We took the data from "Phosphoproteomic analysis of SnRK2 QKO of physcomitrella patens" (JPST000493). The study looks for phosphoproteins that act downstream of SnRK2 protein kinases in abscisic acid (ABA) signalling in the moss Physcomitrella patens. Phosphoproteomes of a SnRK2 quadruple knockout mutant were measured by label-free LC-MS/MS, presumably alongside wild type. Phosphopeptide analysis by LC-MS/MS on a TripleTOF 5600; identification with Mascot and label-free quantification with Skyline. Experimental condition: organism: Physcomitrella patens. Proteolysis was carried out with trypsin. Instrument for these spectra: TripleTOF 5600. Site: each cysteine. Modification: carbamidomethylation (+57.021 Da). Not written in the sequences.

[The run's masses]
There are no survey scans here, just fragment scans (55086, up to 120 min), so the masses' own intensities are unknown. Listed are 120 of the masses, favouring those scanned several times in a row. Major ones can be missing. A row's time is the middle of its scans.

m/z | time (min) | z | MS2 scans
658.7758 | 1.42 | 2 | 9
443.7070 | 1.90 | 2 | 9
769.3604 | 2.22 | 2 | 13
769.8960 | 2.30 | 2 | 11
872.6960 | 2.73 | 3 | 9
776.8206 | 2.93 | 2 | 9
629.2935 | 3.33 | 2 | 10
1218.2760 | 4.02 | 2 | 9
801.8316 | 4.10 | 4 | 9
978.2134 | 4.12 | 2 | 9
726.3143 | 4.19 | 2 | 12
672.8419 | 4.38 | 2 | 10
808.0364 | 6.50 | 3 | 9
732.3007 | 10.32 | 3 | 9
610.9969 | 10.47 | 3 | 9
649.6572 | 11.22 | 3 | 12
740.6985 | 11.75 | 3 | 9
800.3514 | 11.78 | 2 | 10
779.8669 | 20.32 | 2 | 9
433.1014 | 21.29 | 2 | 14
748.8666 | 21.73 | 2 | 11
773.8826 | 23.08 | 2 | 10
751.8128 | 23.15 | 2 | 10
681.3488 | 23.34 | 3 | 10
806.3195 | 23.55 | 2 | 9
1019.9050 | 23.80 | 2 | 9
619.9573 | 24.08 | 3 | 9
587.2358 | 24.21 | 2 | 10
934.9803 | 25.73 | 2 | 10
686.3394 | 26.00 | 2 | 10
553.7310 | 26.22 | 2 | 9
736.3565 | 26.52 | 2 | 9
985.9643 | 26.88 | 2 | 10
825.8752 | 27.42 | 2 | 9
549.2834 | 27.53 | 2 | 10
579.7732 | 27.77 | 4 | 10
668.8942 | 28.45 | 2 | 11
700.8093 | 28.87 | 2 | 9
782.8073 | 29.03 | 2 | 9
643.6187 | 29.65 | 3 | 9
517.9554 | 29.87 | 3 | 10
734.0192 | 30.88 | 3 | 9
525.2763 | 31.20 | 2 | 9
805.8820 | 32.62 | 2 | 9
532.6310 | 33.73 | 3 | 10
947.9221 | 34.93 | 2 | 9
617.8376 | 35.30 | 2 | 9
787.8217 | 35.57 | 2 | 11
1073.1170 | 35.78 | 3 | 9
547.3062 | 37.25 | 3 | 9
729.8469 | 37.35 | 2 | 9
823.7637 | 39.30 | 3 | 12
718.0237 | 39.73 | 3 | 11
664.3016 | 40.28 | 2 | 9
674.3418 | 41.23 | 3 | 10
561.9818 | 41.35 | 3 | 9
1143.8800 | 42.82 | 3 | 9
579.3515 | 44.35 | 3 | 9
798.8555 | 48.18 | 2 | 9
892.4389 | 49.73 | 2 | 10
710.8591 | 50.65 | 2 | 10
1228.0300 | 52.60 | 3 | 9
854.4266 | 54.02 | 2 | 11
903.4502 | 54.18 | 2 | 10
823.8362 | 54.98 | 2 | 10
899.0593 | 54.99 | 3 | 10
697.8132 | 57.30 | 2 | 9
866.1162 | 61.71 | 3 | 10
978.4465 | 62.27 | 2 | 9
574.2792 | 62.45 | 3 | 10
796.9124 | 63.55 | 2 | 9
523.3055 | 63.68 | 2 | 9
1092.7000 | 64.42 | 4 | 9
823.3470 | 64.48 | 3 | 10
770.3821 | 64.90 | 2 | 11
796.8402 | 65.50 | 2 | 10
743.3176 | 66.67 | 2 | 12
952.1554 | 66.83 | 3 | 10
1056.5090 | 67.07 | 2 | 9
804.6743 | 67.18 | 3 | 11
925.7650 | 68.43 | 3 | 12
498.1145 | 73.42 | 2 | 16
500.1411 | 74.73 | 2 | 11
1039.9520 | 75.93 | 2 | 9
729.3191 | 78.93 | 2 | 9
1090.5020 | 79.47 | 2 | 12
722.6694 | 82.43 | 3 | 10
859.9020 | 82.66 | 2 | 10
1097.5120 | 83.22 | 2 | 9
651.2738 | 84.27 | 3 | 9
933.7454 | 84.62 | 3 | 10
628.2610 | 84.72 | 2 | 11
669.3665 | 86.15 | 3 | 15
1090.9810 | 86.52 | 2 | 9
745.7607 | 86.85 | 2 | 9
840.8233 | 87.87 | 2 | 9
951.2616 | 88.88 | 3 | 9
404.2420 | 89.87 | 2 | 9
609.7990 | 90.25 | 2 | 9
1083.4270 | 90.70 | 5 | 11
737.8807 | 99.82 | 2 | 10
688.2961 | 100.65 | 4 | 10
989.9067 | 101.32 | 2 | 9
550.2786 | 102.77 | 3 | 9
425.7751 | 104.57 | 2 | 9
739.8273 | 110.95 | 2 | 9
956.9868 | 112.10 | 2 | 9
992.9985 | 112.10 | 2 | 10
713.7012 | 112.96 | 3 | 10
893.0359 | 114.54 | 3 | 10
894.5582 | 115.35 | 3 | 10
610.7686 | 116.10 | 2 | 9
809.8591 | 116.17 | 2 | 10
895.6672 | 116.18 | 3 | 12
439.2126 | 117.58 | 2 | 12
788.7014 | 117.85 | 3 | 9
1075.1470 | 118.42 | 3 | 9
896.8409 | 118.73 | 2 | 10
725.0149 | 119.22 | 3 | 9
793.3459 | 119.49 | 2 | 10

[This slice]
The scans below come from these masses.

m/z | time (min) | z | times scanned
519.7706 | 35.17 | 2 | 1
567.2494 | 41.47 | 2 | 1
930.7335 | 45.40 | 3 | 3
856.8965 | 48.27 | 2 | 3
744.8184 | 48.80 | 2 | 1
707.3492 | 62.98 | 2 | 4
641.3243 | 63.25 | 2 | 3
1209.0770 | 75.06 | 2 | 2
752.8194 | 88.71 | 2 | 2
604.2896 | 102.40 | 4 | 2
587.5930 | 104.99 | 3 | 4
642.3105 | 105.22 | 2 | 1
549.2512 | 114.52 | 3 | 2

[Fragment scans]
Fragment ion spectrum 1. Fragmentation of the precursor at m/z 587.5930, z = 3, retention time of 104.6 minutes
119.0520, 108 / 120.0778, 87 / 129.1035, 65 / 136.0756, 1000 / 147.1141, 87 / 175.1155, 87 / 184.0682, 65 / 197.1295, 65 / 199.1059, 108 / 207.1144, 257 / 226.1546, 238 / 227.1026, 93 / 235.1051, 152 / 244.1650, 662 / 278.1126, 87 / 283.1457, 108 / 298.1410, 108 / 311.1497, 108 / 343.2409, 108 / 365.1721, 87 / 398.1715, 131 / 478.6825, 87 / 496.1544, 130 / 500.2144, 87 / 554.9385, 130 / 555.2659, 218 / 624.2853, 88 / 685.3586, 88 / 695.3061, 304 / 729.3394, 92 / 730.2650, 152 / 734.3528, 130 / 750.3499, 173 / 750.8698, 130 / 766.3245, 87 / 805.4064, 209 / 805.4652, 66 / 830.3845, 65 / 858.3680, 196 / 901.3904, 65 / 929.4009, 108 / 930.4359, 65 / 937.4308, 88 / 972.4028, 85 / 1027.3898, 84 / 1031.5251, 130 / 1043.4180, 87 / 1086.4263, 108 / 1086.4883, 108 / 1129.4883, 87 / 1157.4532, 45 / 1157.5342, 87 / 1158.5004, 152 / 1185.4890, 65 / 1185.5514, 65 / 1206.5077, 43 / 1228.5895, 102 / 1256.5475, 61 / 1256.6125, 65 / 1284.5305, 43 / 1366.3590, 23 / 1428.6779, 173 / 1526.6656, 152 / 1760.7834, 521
Peptide candidates:
#1 YAS[Phospho]GRDPEAYNNVPK, 0.99
Matched peaks: [(129.1035, "y1-H2O"), (136.0756, "imm Y"), (147.1141, "y1"), (197.1295, "internal-VP"), (199.1059, "internal-PE-CO"), (207.1144, "a2"), (226.1546, "y2-H2O"), (227.1026, "internal-PE"), (235.1051, "b2"), (244.1650, "y2"), (278.1126, "internal-YN"), (298.1410, "internal-PEA"), (365.1721, "b7-H3PO4(2+)"), (478.6825, "b8(2+)"), (496.1544, "internal-S[Phospho]GRD"), (554.9385, "prec-H3PO4(3+)"), (729.3394, "b7-H3PO4"), (730.2650, "b6"), (805.4064, "y7"), (858.3680, "b8-H3PO4"), (929.4009, "b9-H3PO4"), (1027.3898, "b9"), (1031.5251, "y9"), (1206.5077, "b11-H3PO4"), (1428.6779, "y13-H3PO4"), (1526.6656, "y13")]

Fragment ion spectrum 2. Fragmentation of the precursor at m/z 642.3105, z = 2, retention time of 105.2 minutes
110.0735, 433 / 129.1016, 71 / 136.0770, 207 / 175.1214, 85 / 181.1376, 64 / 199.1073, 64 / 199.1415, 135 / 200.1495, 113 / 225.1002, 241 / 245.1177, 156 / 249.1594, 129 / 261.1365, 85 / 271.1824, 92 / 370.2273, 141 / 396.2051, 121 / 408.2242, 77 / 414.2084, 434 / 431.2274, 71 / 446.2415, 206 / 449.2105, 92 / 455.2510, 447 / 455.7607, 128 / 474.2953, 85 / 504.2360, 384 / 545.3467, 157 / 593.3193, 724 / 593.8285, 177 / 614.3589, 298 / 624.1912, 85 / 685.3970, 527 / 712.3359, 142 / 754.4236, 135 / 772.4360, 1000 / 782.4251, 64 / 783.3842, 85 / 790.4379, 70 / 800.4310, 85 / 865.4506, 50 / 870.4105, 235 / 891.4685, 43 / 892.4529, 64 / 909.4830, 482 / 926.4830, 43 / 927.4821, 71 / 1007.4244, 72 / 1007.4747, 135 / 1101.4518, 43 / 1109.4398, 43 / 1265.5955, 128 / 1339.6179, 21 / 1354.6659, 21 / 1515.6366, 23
Peptide candidates:
#1 YIHSAS[Phospho]ASVLR, 0.95
#2 YIHSASAS[Phospho]VLR, 0.05
The fragments leave the site open.
Matched peaks for the first candidate: [(110.0735, "imm H"), (136.0770, "imm Y"), (175.1214, "y1"), (225.1002, "internal-HS"), (249.1594, "a2"), (396.2051, "b3-H2O"), (414.2084, "b3"), (455.2510, "y9-H3PO4(2+)"), (474.2953, "y4"), (504.2360, "y9(2+)"), (545.3467, "y5"), (593.3193, "prec-H3PO4(2+)"), (614.3589, "y6-H3PO4"), (685.3970, "y7-H3PO4"), (712.3359, "y6"), (772.4360, "y8-H3PO4"), (783.3842, "y7"), (870.4105, "y8"), (909.4830, "y9-H3PO4"), (1007.4747, "y9")]

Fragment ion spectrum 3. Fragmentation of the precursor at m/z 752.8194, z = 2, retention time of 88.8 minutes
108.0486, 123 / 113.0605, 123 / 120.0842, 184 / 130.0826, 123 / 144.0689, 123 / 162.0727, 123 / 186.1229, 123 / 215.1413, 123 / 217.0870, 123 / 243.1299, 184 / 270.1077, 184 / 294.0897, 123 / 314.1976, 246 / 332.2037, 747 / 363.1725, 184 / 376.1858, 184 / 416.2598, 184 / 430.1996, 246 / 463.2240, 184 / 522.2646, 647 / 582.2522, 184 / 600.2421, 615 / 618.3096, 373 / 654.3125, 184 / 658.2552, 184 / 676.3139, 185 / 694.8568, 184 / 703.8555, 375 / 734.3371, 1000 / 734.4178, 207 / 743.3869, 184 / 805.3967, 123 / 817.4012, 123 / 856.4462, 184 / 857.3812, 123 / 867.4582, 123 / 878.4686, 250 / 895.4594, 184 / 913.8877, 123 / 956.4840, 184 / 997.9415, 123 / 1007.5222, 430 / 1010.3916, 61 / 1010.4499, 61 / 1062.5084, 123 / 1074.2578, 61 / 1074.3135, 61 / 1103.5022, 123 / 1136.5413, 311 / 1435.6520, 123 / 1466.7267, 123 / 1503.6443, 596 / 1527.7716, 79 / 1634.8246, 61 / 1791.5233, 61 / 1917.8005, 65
Peptide candidates:
#1 S[Phospho]AEEEFLDSLQR as its M+1 isotope, 0.90
Matched peaks: [(270.1077, "b3-H3PO4"), (416.2598, "y3"), (618.3096, "y5"), (878.4686, "y7"), (1007.5222, "y8"), (1103.5022, "b10-H3PO4"), (1136.5413, "y9")]

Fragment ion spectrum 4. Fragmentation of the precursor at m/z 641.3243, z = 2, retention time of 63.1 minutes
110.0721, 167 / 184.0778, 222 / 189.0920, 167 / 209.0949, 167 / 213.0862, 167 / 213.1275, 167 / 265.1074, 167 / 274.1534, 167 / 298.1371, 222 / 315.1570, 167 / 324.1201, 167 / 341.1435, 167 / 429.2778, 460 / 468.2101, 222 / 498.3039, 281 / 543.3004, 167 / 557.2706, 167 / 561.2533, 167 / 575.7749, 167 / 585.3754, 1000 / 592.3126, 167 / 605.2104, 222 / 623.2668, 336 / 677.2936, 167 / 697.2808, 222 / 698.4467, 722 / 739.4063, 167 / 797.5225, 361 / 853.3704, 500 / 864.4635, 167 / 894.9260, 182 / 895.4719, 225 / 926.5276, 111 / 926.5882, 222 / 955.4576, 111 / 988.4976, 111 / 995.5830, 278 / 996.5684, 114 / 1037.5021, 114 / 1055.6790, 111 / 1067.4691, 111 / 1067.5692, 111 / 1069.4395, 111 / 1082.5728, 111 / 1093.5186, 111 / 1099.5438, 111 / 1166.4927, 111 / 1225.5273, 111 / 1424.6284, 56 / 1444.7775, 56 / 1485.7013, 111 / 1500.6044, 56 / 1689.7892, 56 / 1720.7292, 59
Peptide candidates:
#1 TSS[Phospho]EVIRPSLL, 0.55
#2 TS[Phospho]SEVIRPSLL, 0.25
#3 T[Phospho]SSEVIRPSLL, 0.15
The fragments leave the site open.
Matched peaks for the first candidate: [(429.2778, "y4"), (498.3039, "y9-H3PO4(2+)"), (575.7749, "b10(2+)"), (585.3754, "y5"), (697.2808, "b6"), (698.4467, "y6"), (797.5225, "y7"), (853.3704, "b7"), (995.5830, "y9-H3PO4")]

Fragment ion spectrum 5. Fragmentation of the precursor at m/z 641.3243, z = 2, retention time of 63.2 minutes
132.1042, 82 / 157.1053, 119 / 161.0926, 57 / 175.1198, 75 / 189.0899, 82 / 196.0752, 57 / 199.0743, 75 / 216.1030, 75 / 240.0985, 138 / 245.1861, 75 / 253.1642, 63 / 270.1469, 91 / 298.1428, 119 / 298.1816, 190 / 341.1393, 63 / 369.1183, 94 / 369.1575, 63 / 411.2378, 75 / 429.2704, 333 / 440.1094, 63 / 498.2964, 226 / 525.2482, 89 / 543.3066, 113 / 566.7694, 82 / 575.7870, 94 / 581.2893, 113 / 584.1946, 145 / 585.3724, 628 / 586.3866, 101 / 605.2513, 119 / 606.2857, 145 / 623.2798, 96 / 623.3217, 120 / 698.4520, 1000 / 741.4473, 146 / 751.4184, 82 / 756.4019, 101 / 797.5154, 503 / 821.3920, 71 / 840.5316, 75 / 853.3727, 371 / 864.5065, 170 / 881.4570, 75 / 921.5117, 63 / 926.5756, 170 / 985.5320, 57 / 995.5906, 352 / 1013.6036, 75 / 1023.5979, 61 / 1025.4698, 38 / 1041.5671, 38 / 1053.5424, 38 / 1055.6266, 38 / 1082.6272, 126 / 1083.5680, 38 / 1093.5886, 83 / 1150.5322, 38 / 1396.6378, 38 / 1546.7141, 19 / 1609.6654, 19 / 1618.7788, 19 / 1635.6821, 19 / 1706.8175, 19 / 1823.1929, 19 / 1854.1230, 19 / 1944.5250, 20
Peptide candidates:
#1 TSS[Phospho]EVIRPSLL, 0.95
Matched peaks: [(132.1042, "y1"), (161.0926, "a2"), (189.0899, "b2"), (245.1861, "y2"), (429.2704, "y4"), (498.2964, "y9-H3PO4(2+)"), (566.7694, "b10-H2O(2+)"), (575.7870, "b10(2+)"), (584.1946, "b5"), (585.3724, "y5"), (698.4520, "y6"), (797.5154, "y7"), (853.3727, "b7"), (926.5756, "y8"), (995.5906, "y9-H3PO4"), (1082.6272, "y10-H3PO4"), (1150.5322, "b10")]

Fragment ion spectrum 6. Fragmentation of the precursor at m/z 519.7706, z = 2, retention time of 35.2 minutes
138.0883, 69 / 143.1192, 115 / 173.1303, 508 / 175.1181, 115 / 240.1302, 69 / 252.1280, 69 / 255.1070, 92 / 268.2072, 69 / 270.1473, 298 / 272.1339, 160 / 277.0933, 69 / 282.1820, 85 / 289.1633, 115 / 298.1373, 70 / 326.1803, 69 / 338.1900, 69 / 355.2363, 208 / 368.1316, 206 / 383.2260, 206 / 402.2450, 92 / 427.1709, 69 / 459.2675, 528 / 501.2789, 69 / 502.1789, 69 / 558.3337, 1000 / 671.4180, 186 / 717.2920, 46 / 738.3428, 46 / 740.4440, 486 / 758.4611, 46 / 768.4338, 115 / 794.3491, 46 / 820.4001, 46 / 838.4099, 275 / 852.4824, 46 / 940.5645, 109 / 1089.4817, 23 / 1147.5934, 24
Peptide candidates:
#1 SIS[Phospho]IVGINR, 0.98
Matched peaks: [(173.1303, "a2"), (175.1181, "y1"), (270.1473, "b3-H3PO4"), (272.1339, "y2-NH3"), (289.1633, "y2"), (383.2260, "b4-H3PO4"), (402.2450, "y3"), (459.2675, "y4"), (558.3337, "y5"), (671.4180, "y6"), (740.4440, "y7-H3PO4"), (820.4001, "y7-H2O"), (838.4099, "y7")]

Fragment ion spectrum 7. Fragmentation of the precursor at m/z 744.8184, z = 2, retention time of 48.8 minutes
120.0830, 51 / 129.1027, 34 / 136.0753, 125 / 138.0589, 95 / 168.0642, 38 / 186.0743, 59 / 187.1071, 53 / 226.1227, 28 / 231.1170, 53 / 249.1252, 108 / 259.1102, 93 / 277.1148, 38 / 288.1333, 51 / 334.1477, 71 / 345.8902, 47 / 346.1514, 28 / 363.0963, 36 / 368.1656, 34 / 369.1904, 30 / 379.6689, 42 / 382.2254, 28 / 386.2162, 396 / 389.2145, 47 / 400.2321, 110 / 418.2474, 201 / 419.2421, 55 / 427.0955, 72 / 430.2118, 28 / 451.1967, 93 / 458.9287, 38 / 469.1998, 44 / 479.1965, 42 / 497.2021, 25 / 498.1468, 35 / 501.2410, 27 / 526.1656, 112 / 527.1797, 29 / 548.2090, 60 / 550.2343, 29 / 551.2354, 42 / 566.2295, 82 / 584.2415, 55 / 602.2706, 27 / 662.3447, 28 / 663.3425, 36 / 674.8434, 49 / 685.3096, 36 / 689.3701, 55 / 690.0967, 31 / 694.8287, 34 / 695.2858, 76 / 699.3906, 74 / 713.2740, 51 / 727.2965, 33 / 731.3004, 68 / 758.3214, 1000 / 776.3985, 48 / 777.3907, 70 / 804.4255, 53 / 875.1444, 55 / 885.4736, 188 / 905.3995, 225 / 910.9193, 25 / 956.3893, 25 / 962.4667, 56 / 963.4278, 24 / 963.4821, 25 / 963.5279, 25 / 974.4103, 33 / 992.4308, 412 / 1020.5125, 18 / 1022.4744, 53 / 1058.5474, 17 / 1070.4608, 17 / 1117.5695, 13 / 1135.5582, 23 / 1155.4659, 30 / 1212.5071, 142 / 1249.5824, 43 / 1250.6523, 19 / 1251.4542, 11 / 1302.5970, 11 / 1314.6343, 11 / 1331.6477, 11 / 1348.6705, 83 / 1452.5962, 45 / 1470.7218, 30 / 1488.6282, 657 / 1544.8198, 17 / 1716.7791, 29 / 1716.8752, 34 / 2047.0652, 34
Peptide candidates:
#1 EFGYSFPCDGPGR, 0.90
Matched peaks: [(120.0830, "imm F"), (136.0753, "imm Y"), (249.1252, "a2"), (259.1102, "b2-H2O"), (277.1148, "b2"), (369.1904, "y4-NH3"), (379.6689, "y7(2+)"), (386.2162, "y4"), (479.1965, "b4-H2O"), (497.2021, "b4"), (501.2410, "y5"), (566.2295, "b5-H2O"), (584.2415, "b5"), (731.3004, "b6"), (758.3214, "y7"), (905.3995, "y8"), (974.4103, "y9-H2O"), (992.4308, "y9"), (1155.4659, "y10"), (1212.5071, "y11"), (1488.6282, "prec")]

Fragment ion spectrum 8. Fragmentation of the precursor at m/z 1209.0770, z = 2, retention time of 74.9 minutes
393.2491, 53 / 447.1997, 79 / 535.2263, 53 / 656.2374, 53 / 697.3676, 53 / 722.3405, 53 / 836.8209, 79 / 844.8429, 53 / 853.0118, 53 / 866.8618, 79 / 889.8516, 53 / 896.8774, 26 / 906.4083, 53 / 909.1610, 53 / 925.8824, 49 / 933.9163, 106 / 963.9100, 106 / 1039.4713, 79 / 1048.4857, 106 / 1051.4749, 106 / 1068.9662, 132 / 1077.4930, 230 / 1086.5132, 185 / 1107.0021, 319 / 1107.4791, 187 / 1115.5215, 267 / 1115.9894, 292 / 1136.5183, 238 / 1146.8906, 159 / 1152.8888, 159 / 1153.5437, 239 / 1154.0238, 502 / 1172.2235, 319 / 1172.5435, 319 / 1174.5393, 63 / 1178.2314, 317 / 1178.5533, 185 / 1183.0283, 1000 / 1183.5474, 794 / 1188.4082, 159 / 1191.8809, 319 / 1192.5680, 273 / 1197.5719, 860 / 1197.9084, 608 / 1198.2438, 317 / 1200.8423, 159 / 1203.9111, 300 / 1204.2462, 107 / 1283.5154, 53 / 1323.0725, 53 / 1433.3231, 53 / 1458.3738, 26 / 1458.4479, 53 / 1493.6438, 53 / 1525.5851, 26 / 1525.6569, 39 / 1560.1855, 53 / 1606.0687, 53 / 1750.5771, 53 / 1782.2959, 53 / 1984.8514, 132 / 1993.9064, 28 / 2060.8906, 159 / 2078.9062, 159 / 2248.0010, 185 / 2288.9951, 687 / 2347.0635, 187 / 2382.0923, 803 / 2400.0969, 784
Peptide candidates: unknown

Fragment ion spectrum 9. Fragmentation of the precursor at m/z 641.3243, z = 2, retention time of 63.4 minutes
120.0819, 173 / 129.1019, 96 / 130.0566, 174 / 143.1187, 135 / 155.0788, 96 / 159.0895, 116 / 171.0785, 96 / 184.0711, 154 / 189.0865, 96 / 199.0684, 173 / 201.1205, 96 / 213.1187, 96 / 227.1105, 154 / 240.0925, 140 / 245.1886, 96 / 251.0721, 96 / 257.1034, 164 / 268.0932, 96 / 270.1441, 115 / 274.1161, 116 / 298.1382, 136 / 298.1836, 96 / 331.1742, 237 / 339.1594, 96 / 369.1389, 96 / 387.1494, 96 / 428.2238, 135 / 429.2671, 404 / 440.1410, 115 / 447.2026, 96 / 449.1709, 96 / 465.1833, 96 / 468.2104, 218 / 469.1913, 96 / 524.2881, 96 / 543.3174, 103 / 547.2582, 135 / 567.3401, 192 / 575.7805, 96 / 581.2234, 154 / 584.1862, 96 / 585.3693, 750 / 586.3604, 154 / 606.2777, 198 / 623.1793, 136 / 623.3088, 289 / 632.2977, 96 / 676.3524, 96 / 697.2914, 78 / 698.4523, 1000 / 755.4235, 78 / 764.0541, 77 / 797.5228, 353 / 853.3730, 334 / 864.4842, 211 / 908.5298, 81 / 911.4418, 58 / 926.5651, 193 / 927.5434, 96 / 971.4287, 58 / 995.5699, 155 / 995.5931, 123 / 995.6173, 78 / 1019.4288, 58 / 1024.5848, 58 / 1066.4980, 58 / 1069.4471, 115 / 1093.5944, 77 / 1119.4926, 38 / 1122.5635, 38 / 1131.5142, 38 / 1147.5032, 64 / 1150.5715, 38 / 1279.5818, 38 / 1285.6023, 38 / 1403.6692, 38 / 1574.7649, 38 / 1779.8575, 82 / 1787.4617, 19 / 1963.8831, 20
Same precursor as scan 5 and at about the same time. The peaks in common include scan 5's b7, b10(2+), y2, y4, y5, y6, y7 and y8.
Peptide candidates:
#1 TSS[Phospho]EVIRPSLL, 0.95
Matched peaks: [(171.0785, "b2-H2O"), (189.0865, "b2"), (245.1886, "y2"), (387.1494, "b4-H3PO4"), (429.2671, "y4"), (575.7805, "b10(2+)"), (584.1862, "b5"), (585.3693, "y5"), (697.2914, "b6"), (698.4523, "y6"), (797.5228, "y7"), (853.3730, "b7"), (926.5651, "y8"), (995.5931, "y9-H3PO4"), (1150.5715, "b10")]

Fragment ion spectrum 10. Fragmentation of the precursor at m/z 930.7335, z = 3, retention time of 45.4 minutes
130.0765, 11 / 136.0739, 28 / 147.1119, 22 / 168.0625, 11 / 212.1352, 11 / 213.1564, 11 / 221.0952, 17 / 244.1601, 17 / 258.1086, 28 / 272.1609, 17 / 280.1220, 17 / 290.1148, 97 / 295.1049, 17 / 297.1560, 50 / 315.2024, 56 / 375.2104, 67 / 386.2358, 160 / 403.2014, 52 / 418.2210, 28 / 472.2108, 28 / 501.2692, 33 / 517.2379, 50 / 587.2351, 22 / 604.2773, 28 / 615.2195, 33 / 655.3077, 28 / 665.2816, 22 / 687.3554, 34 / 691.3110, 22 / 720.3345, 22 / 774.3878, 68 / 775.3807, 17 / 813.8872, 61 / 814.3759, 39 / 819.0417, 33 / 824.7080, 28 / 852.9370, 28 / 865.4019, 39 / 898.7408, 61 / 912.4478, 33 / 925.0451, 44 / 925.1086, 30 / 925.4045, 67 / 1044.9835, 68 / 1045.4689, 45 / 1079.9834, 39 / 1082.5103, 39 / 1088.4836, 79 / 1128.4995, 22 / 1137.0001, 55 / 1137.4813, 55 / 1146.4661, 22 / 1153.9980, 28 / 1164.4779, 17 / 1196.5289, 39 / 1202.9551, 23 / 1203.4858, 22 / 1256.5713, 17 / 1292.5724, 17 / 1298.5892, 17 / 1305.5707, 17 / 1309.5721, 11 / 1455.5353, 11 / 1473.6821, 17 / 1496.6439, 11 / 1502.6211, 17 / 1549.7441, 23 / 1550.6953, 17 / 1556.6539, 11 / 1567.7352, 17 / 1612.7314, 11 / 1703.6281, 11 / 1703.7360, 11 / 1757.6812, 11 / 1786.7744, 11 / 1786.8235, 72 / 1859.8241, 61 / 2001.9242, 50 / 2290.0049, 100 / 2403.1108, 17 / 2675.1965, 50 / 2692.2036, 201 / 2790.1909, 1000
Peptide candidates:
#1 YGS[Phospho]LNSSNTGYQELNGNHSWDAPAK, 0.99
Matched peaks: [(136.0739, "imm Y"), (147.1119, "y1"), (221.0952, "b2"), (290.1148, "b3-H3PO4"), (315.2024, "y3"), (386.2358, "y4"), (403.2014, "b4-H3PO4"), (501.2692, "y5"), (517.2379, "b5-H3PO4"), (604.2773, "b6-H3PO4"), (615.2195, "b5"), (655.3077, "y12(2+)"), (687.3554, "y6"), (691.3110, "b7-H3PO4"), (774.3878, "y7"), (865.4019, "y15(2+)"), (925.0451, "prec-NH3(3+)"), (1044.9835, "y19(2+)"), (1079.9834, "y20-NH3(2+)"), (1082.5103, "y10"), (1088.4836, "y20(2+)"), (1137.0001, "y21-NH3(2+)"), (1153.9980, "b21-H3PO4(2+)"), (1196.5289, "y11"), (1202.9551, "b21(2+)"), (1305.5707, "y24-NH3(2+)"), (1496.6439, "b14-H3PO4"), (1786.8235, "y16"), (2001.9242, "y18"), (2290.0049, "y21"), (2403.1108, "y22"), (2790.1909, "prec")]

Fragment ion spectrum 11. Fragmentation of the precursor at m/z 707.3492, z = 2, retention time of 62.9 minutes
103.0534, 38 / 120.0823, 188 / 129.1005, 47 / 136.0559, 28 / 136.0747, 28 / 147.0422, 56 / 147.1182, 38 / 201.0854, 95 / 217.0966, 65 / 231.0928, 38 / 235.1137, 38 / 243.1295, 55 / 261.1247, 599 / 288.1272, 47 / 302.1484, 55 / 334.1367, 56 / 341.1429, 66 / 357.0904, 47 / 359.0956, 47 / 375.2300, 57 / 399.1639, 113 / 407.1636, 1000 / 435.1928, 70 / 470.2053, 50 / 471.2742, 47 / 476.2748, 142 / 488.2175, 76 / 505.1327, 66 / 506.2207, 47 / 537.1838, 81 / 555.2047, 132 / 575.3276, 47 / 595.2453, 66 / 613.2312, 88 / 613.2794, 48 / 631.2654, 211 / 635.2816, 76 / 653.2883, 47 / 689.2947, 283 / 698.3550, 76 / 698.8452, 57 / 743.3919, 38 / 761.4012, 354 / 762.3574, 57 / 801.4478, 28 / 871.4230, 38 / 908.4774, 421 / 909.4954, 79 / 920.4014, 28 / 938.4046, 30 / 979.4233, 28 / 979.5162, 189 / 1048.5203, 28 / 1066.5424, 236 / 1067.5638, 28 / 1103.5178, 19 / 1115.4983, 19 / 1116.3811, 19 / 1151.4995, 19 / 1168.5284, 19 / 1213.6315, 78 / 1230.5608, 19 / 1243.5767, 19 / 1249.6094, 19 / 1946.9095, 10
Peptide candidates:
#1 EAFSAFGEVTEVK, 0.99
Matched peaks: [(120.0823, "imm F"), (201.0854, "b2"), (375.2300, "y3"), (435.1928, "b4"), (476.2748, "y4"), (488.2175, "b5-H2O"), (506.2207, "b5"), (635.2816, "b6-H2O"), (653.2883, "b6"), (698.3550, "prec-H2O(2+)"), (698.8452, "prec-NH3(2+)"), (743.3919, "y7-H2O"), (761.4012, "y7"), (908.4774, "y8"), (920.4014, "b9-H2O"), (979.5162, "y9"), (1048.5203, "y10-H2O"), (1066.5424, "y10"), (1168.5284, "b11"), (1213.6315, "y11")]

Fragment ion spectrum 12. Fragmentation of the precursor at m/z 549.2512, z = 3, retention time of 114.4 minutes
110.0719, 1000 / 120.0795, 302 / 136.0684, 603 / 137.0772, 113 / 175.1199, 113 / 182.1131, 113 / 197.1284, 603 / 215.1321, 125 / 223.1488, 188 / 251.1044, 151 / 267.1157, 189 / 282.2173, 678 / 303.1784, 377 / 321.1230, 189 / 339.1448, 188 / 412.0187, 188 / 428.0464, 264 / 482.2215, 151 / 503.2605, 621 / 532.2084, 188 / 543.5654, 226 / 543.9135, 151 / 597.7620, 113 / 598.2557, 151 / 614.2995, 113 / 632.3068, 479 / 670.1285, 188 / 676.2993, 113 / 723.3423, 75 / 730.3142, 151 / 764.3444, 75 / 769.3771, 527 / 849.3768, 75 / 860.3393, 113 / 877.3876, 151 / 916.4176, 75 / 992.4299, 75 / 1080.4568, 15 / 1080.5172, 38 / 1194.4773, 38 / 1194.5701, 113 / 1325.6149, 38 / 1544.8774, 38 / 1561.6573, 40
Peptide candidates:
#1 SNHIDYFHEAEQR, 0.99
Matched peaks: [(110.0719, "imm H"), (120.0795, "imm F"), (175.1199, "y1"), (303.1784, "y2"), (339.1448, "b3"), (503.2605, "y4"), (543.5654, "prec-NH3(3+)"), (597.7620, "y9(2+)"), (614.2995, "y5-H2O"), (632.3068, "y5"), (730.3142, "b6"), (877.3876, "b7"), (916.4176, "y7")]

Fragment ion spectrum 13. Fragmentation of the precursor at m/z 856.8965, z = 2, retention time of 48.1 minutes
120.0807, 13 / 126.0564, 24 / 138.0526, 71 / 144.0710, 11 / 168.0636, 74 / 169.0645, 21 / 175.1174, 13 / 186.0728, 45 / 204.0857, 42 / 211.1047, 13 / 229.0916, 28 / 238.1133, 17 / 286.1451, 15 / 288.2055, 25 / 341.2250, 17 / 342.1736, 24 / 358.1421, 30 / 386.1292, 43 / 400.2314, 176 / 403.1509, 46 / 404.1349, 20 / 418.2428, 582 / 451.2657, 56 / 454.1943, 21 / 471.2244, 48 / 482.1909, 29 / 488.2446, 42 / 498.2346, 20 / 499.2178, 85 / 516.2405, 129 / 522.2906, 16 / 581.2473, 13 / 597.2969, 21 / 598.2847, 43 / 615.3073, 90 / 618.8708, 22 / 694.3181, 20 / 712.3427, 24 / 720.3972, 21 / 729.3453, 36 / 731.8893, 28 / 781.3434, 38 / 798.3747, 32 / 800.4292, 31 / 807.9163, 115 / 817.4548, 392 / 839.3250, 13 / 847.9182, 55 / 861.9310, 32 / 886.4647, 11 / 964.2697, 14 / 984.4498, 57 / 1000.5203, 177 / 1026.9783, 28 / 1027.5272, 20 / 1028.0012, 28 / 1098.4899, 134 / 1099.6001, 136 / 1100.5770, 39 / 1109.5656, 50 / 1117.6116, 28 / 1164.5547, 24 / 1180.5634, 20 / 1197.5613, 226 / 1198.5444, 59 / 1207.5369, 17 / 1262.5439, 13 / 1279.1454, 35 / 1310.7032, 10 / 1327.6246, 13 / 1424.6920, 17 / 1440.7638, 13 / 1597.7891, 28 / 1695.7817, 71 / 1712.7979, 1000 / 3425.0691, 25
Peptide candidates:
#1 SSNNIVNS[Phospho]PPTAYLR, 0.90
Matched peaks: [(175.1174, "y1"), (229.0916, "internal-NN"), (288.2055, "y2"), (342.1736, "internal-NNI"), (386.1292, "b4-NH3"), (400.2314, "y7-H2O(2+)"), (403.1509, "b4"), (451.2657, "y3"), (488.2446, "a5"), (498.2346, "b5-H2O"), (499.2178, "b5-NH3"), (516.2405, "b5"), (597.2969, "b6-H2O"), (598.2847, "b6-NH3"), (615.3073, "b6"), (720.3972, "y6"), (729.3453, "b7"), (798.3747, "b8-H3PO4"), (800.4292, "y7-NH3"), (807.9163, "prec-H3PO4(2+)"), (817.4548, "y7"), (886.4647, "y8-H3PO4"), (984.4498, "y8"), (1000.5203, "y9-H3PO4"), (1098.4899, "y9"), (1099.6001, "y10-H3PO4"), (1164.5547, "b12-H3PO4"), (1197.5613, "y10"), (1262.5439, "b12"), (1327.6246, "b13-H3PO4"), (1424.6920, "y12"), (1440.7638, "y13-H3PO4"), (1712.7979, "prec")]

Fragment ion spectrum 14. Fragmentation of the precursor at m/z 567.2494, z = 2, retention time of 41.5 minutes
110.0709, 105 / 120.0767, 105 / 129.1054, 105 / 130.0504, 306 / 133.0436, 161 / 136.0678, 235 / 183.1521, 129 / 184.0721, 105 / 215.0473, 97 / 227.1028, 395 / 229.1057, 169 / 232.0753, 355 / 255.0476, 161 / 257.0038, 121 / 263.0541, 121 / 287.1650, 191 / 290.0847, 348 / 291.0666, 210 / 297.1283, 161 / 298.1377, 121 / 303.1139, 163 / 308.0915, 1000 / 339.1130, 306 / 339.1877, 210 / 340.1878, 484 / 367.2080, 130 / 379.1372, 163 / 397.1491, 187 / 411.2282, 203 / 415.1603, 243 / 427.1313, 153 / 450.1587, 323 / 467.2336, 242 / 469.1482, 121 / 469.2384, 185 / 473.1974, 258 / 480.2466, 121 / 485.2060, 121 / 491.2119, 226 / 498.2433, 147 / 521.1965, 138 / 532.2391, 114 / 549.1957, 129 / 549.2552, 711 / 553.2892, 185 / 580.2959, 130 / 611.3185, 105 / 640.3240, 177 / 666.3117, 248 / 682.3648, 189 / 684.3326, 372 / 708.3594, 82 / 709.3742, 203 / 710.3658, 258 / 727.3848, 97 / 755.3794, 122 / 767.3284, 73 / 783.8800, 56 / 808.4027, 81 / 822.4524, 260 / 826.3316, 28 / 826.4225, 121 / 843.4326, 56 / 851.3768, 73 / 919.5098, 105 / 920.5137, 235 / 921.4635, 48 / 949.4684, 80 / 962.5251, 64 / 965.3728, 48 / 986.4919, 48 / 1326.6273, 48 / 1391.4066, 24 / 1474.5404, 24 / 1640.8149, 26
Peptide candidates:
#1 WSPELAAACE, 0.50
Matched peaks: [(130.0504, "y1-H2O"), (133.0436, "imm C(cam)"), (290.0847, "y2-H2O"), (303.1139, "internal-AAC"), (308.0915, "y2"), (340.1878, "internal-PEL"), (450.1587, "y4"), (521.1965, "y5"), (666.3117, "b6-H2O"), (684.3326, "b6"), (755.3794, "b7"), (808.4027, "b8-H2O"), (826.4225, "b8")]

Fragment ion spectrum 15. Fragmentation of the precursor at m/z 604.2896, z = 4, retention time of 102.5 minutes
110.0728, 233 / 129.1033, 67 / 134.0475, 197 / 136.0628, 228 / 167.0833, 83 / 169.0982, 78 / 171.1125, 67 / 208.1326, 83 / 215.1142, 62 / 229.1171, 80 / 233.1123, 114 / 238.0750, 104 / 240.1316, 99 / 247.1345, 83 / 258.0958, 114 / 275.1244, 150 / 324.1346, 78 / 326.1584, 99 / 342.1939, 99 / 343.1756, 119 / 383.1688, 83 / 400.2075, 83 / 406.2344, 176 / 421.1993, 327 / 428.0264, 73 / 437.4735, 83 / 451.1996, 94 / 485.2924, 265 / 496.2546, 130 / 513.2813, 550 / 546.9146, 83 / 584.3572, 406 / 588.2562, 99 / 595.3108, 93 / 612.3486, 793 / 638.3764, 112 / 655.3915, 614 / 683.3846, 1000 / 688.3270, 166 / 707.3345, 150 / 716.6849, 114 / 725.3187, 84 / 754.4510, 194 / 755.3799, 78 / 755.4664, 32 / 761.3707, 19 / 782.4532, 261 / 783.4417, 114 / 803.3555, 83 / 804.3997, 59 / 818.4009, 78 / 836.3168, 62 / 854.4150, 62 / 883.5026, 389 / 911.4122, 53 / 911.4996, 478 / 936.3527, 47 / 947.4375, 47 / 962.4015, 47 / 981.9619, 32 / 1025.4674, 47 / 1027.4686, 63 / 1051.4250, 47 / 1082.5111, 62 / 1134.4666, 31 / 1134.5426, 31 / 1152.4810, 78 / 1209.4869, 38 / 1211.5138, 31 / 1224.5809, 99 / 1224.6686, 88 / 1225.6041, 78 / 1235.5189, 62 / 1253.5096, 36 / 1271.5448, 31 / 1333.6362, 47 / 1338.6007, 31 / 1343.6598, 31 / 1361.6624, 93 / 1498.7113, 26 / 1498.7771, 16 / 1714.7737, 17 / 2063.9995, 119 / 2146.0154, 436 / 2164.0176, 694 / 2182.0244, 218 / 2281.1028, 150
Peptide candidates:
#1 RGEGLVAVEPTDHHHADGTTTVD, 0.99
Matched peaks: [(110.0728, "imm H"), (171.1125, "internal-GL"), (229.1171, "internal-VE"), (233.1123, "y2"), (275.1244, "internal-HH"), (342.1939, "b7(2+)"), (343.1756, "b3"), (383.1688, "b4-NH3"), (496.2546, "b5-NH3"), (513.2813, "b5"), (588.2562, "internal-PTDHH"), (595.3108, "b6-NH3"), (612.3486, "b6"), (655.3915, "a7"), (683.3846, "b7"), (782.4532, "b8"), (818.4009, "b15(2+)"), (883.5026, "a9"), (911.4996, "b9"), (981.9619, "b19-NH3(2+)"), (1027.4686, "y20-H2O(2+)"), (1082.5111, "b21-H2O(2+)"), (1343.6598, "b13-H2O"), (1361.6624, "b13"), (1498.7113, "b14"), (2164.0176, "b21-H2O"), (2182.0244, "b21"), (2281.1028, "b22")]

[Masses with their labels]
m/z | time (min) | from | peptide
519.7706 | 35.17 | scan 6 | SIS[Phospho]IVGINR
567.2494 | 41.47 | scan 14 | WSPELAAACE (uncertain)
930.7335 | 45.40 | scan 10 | YGS[Phospho]LNSSNTGYQELNGNHSWDAPAK
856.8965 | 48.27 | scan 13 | SSNNIVNS[Phospho]PPTAYLR
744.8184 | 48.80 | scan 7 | EFGYSFPCDGPGR
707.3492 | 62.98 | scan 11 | EAFSAFGEVTEVK
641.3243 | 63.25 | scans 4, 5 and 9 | TSS[Phospho]EVIRPSLL
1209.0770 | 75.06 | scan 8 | no label
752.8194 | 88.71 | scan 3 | S[Phospho]AEEEFLDSLQR as its M+1 isotope
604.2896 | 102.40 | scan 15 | RGEGLVAVEPTDHHHADGTTTVD
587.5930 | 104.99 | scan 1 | YAS[Phospho]GRDPEAYNNVPK
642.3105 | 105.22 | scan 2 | YIHSAS[Phospho]ASVLR (site uncertain)
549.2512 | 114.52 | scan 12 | SNHIDYFHEAEQR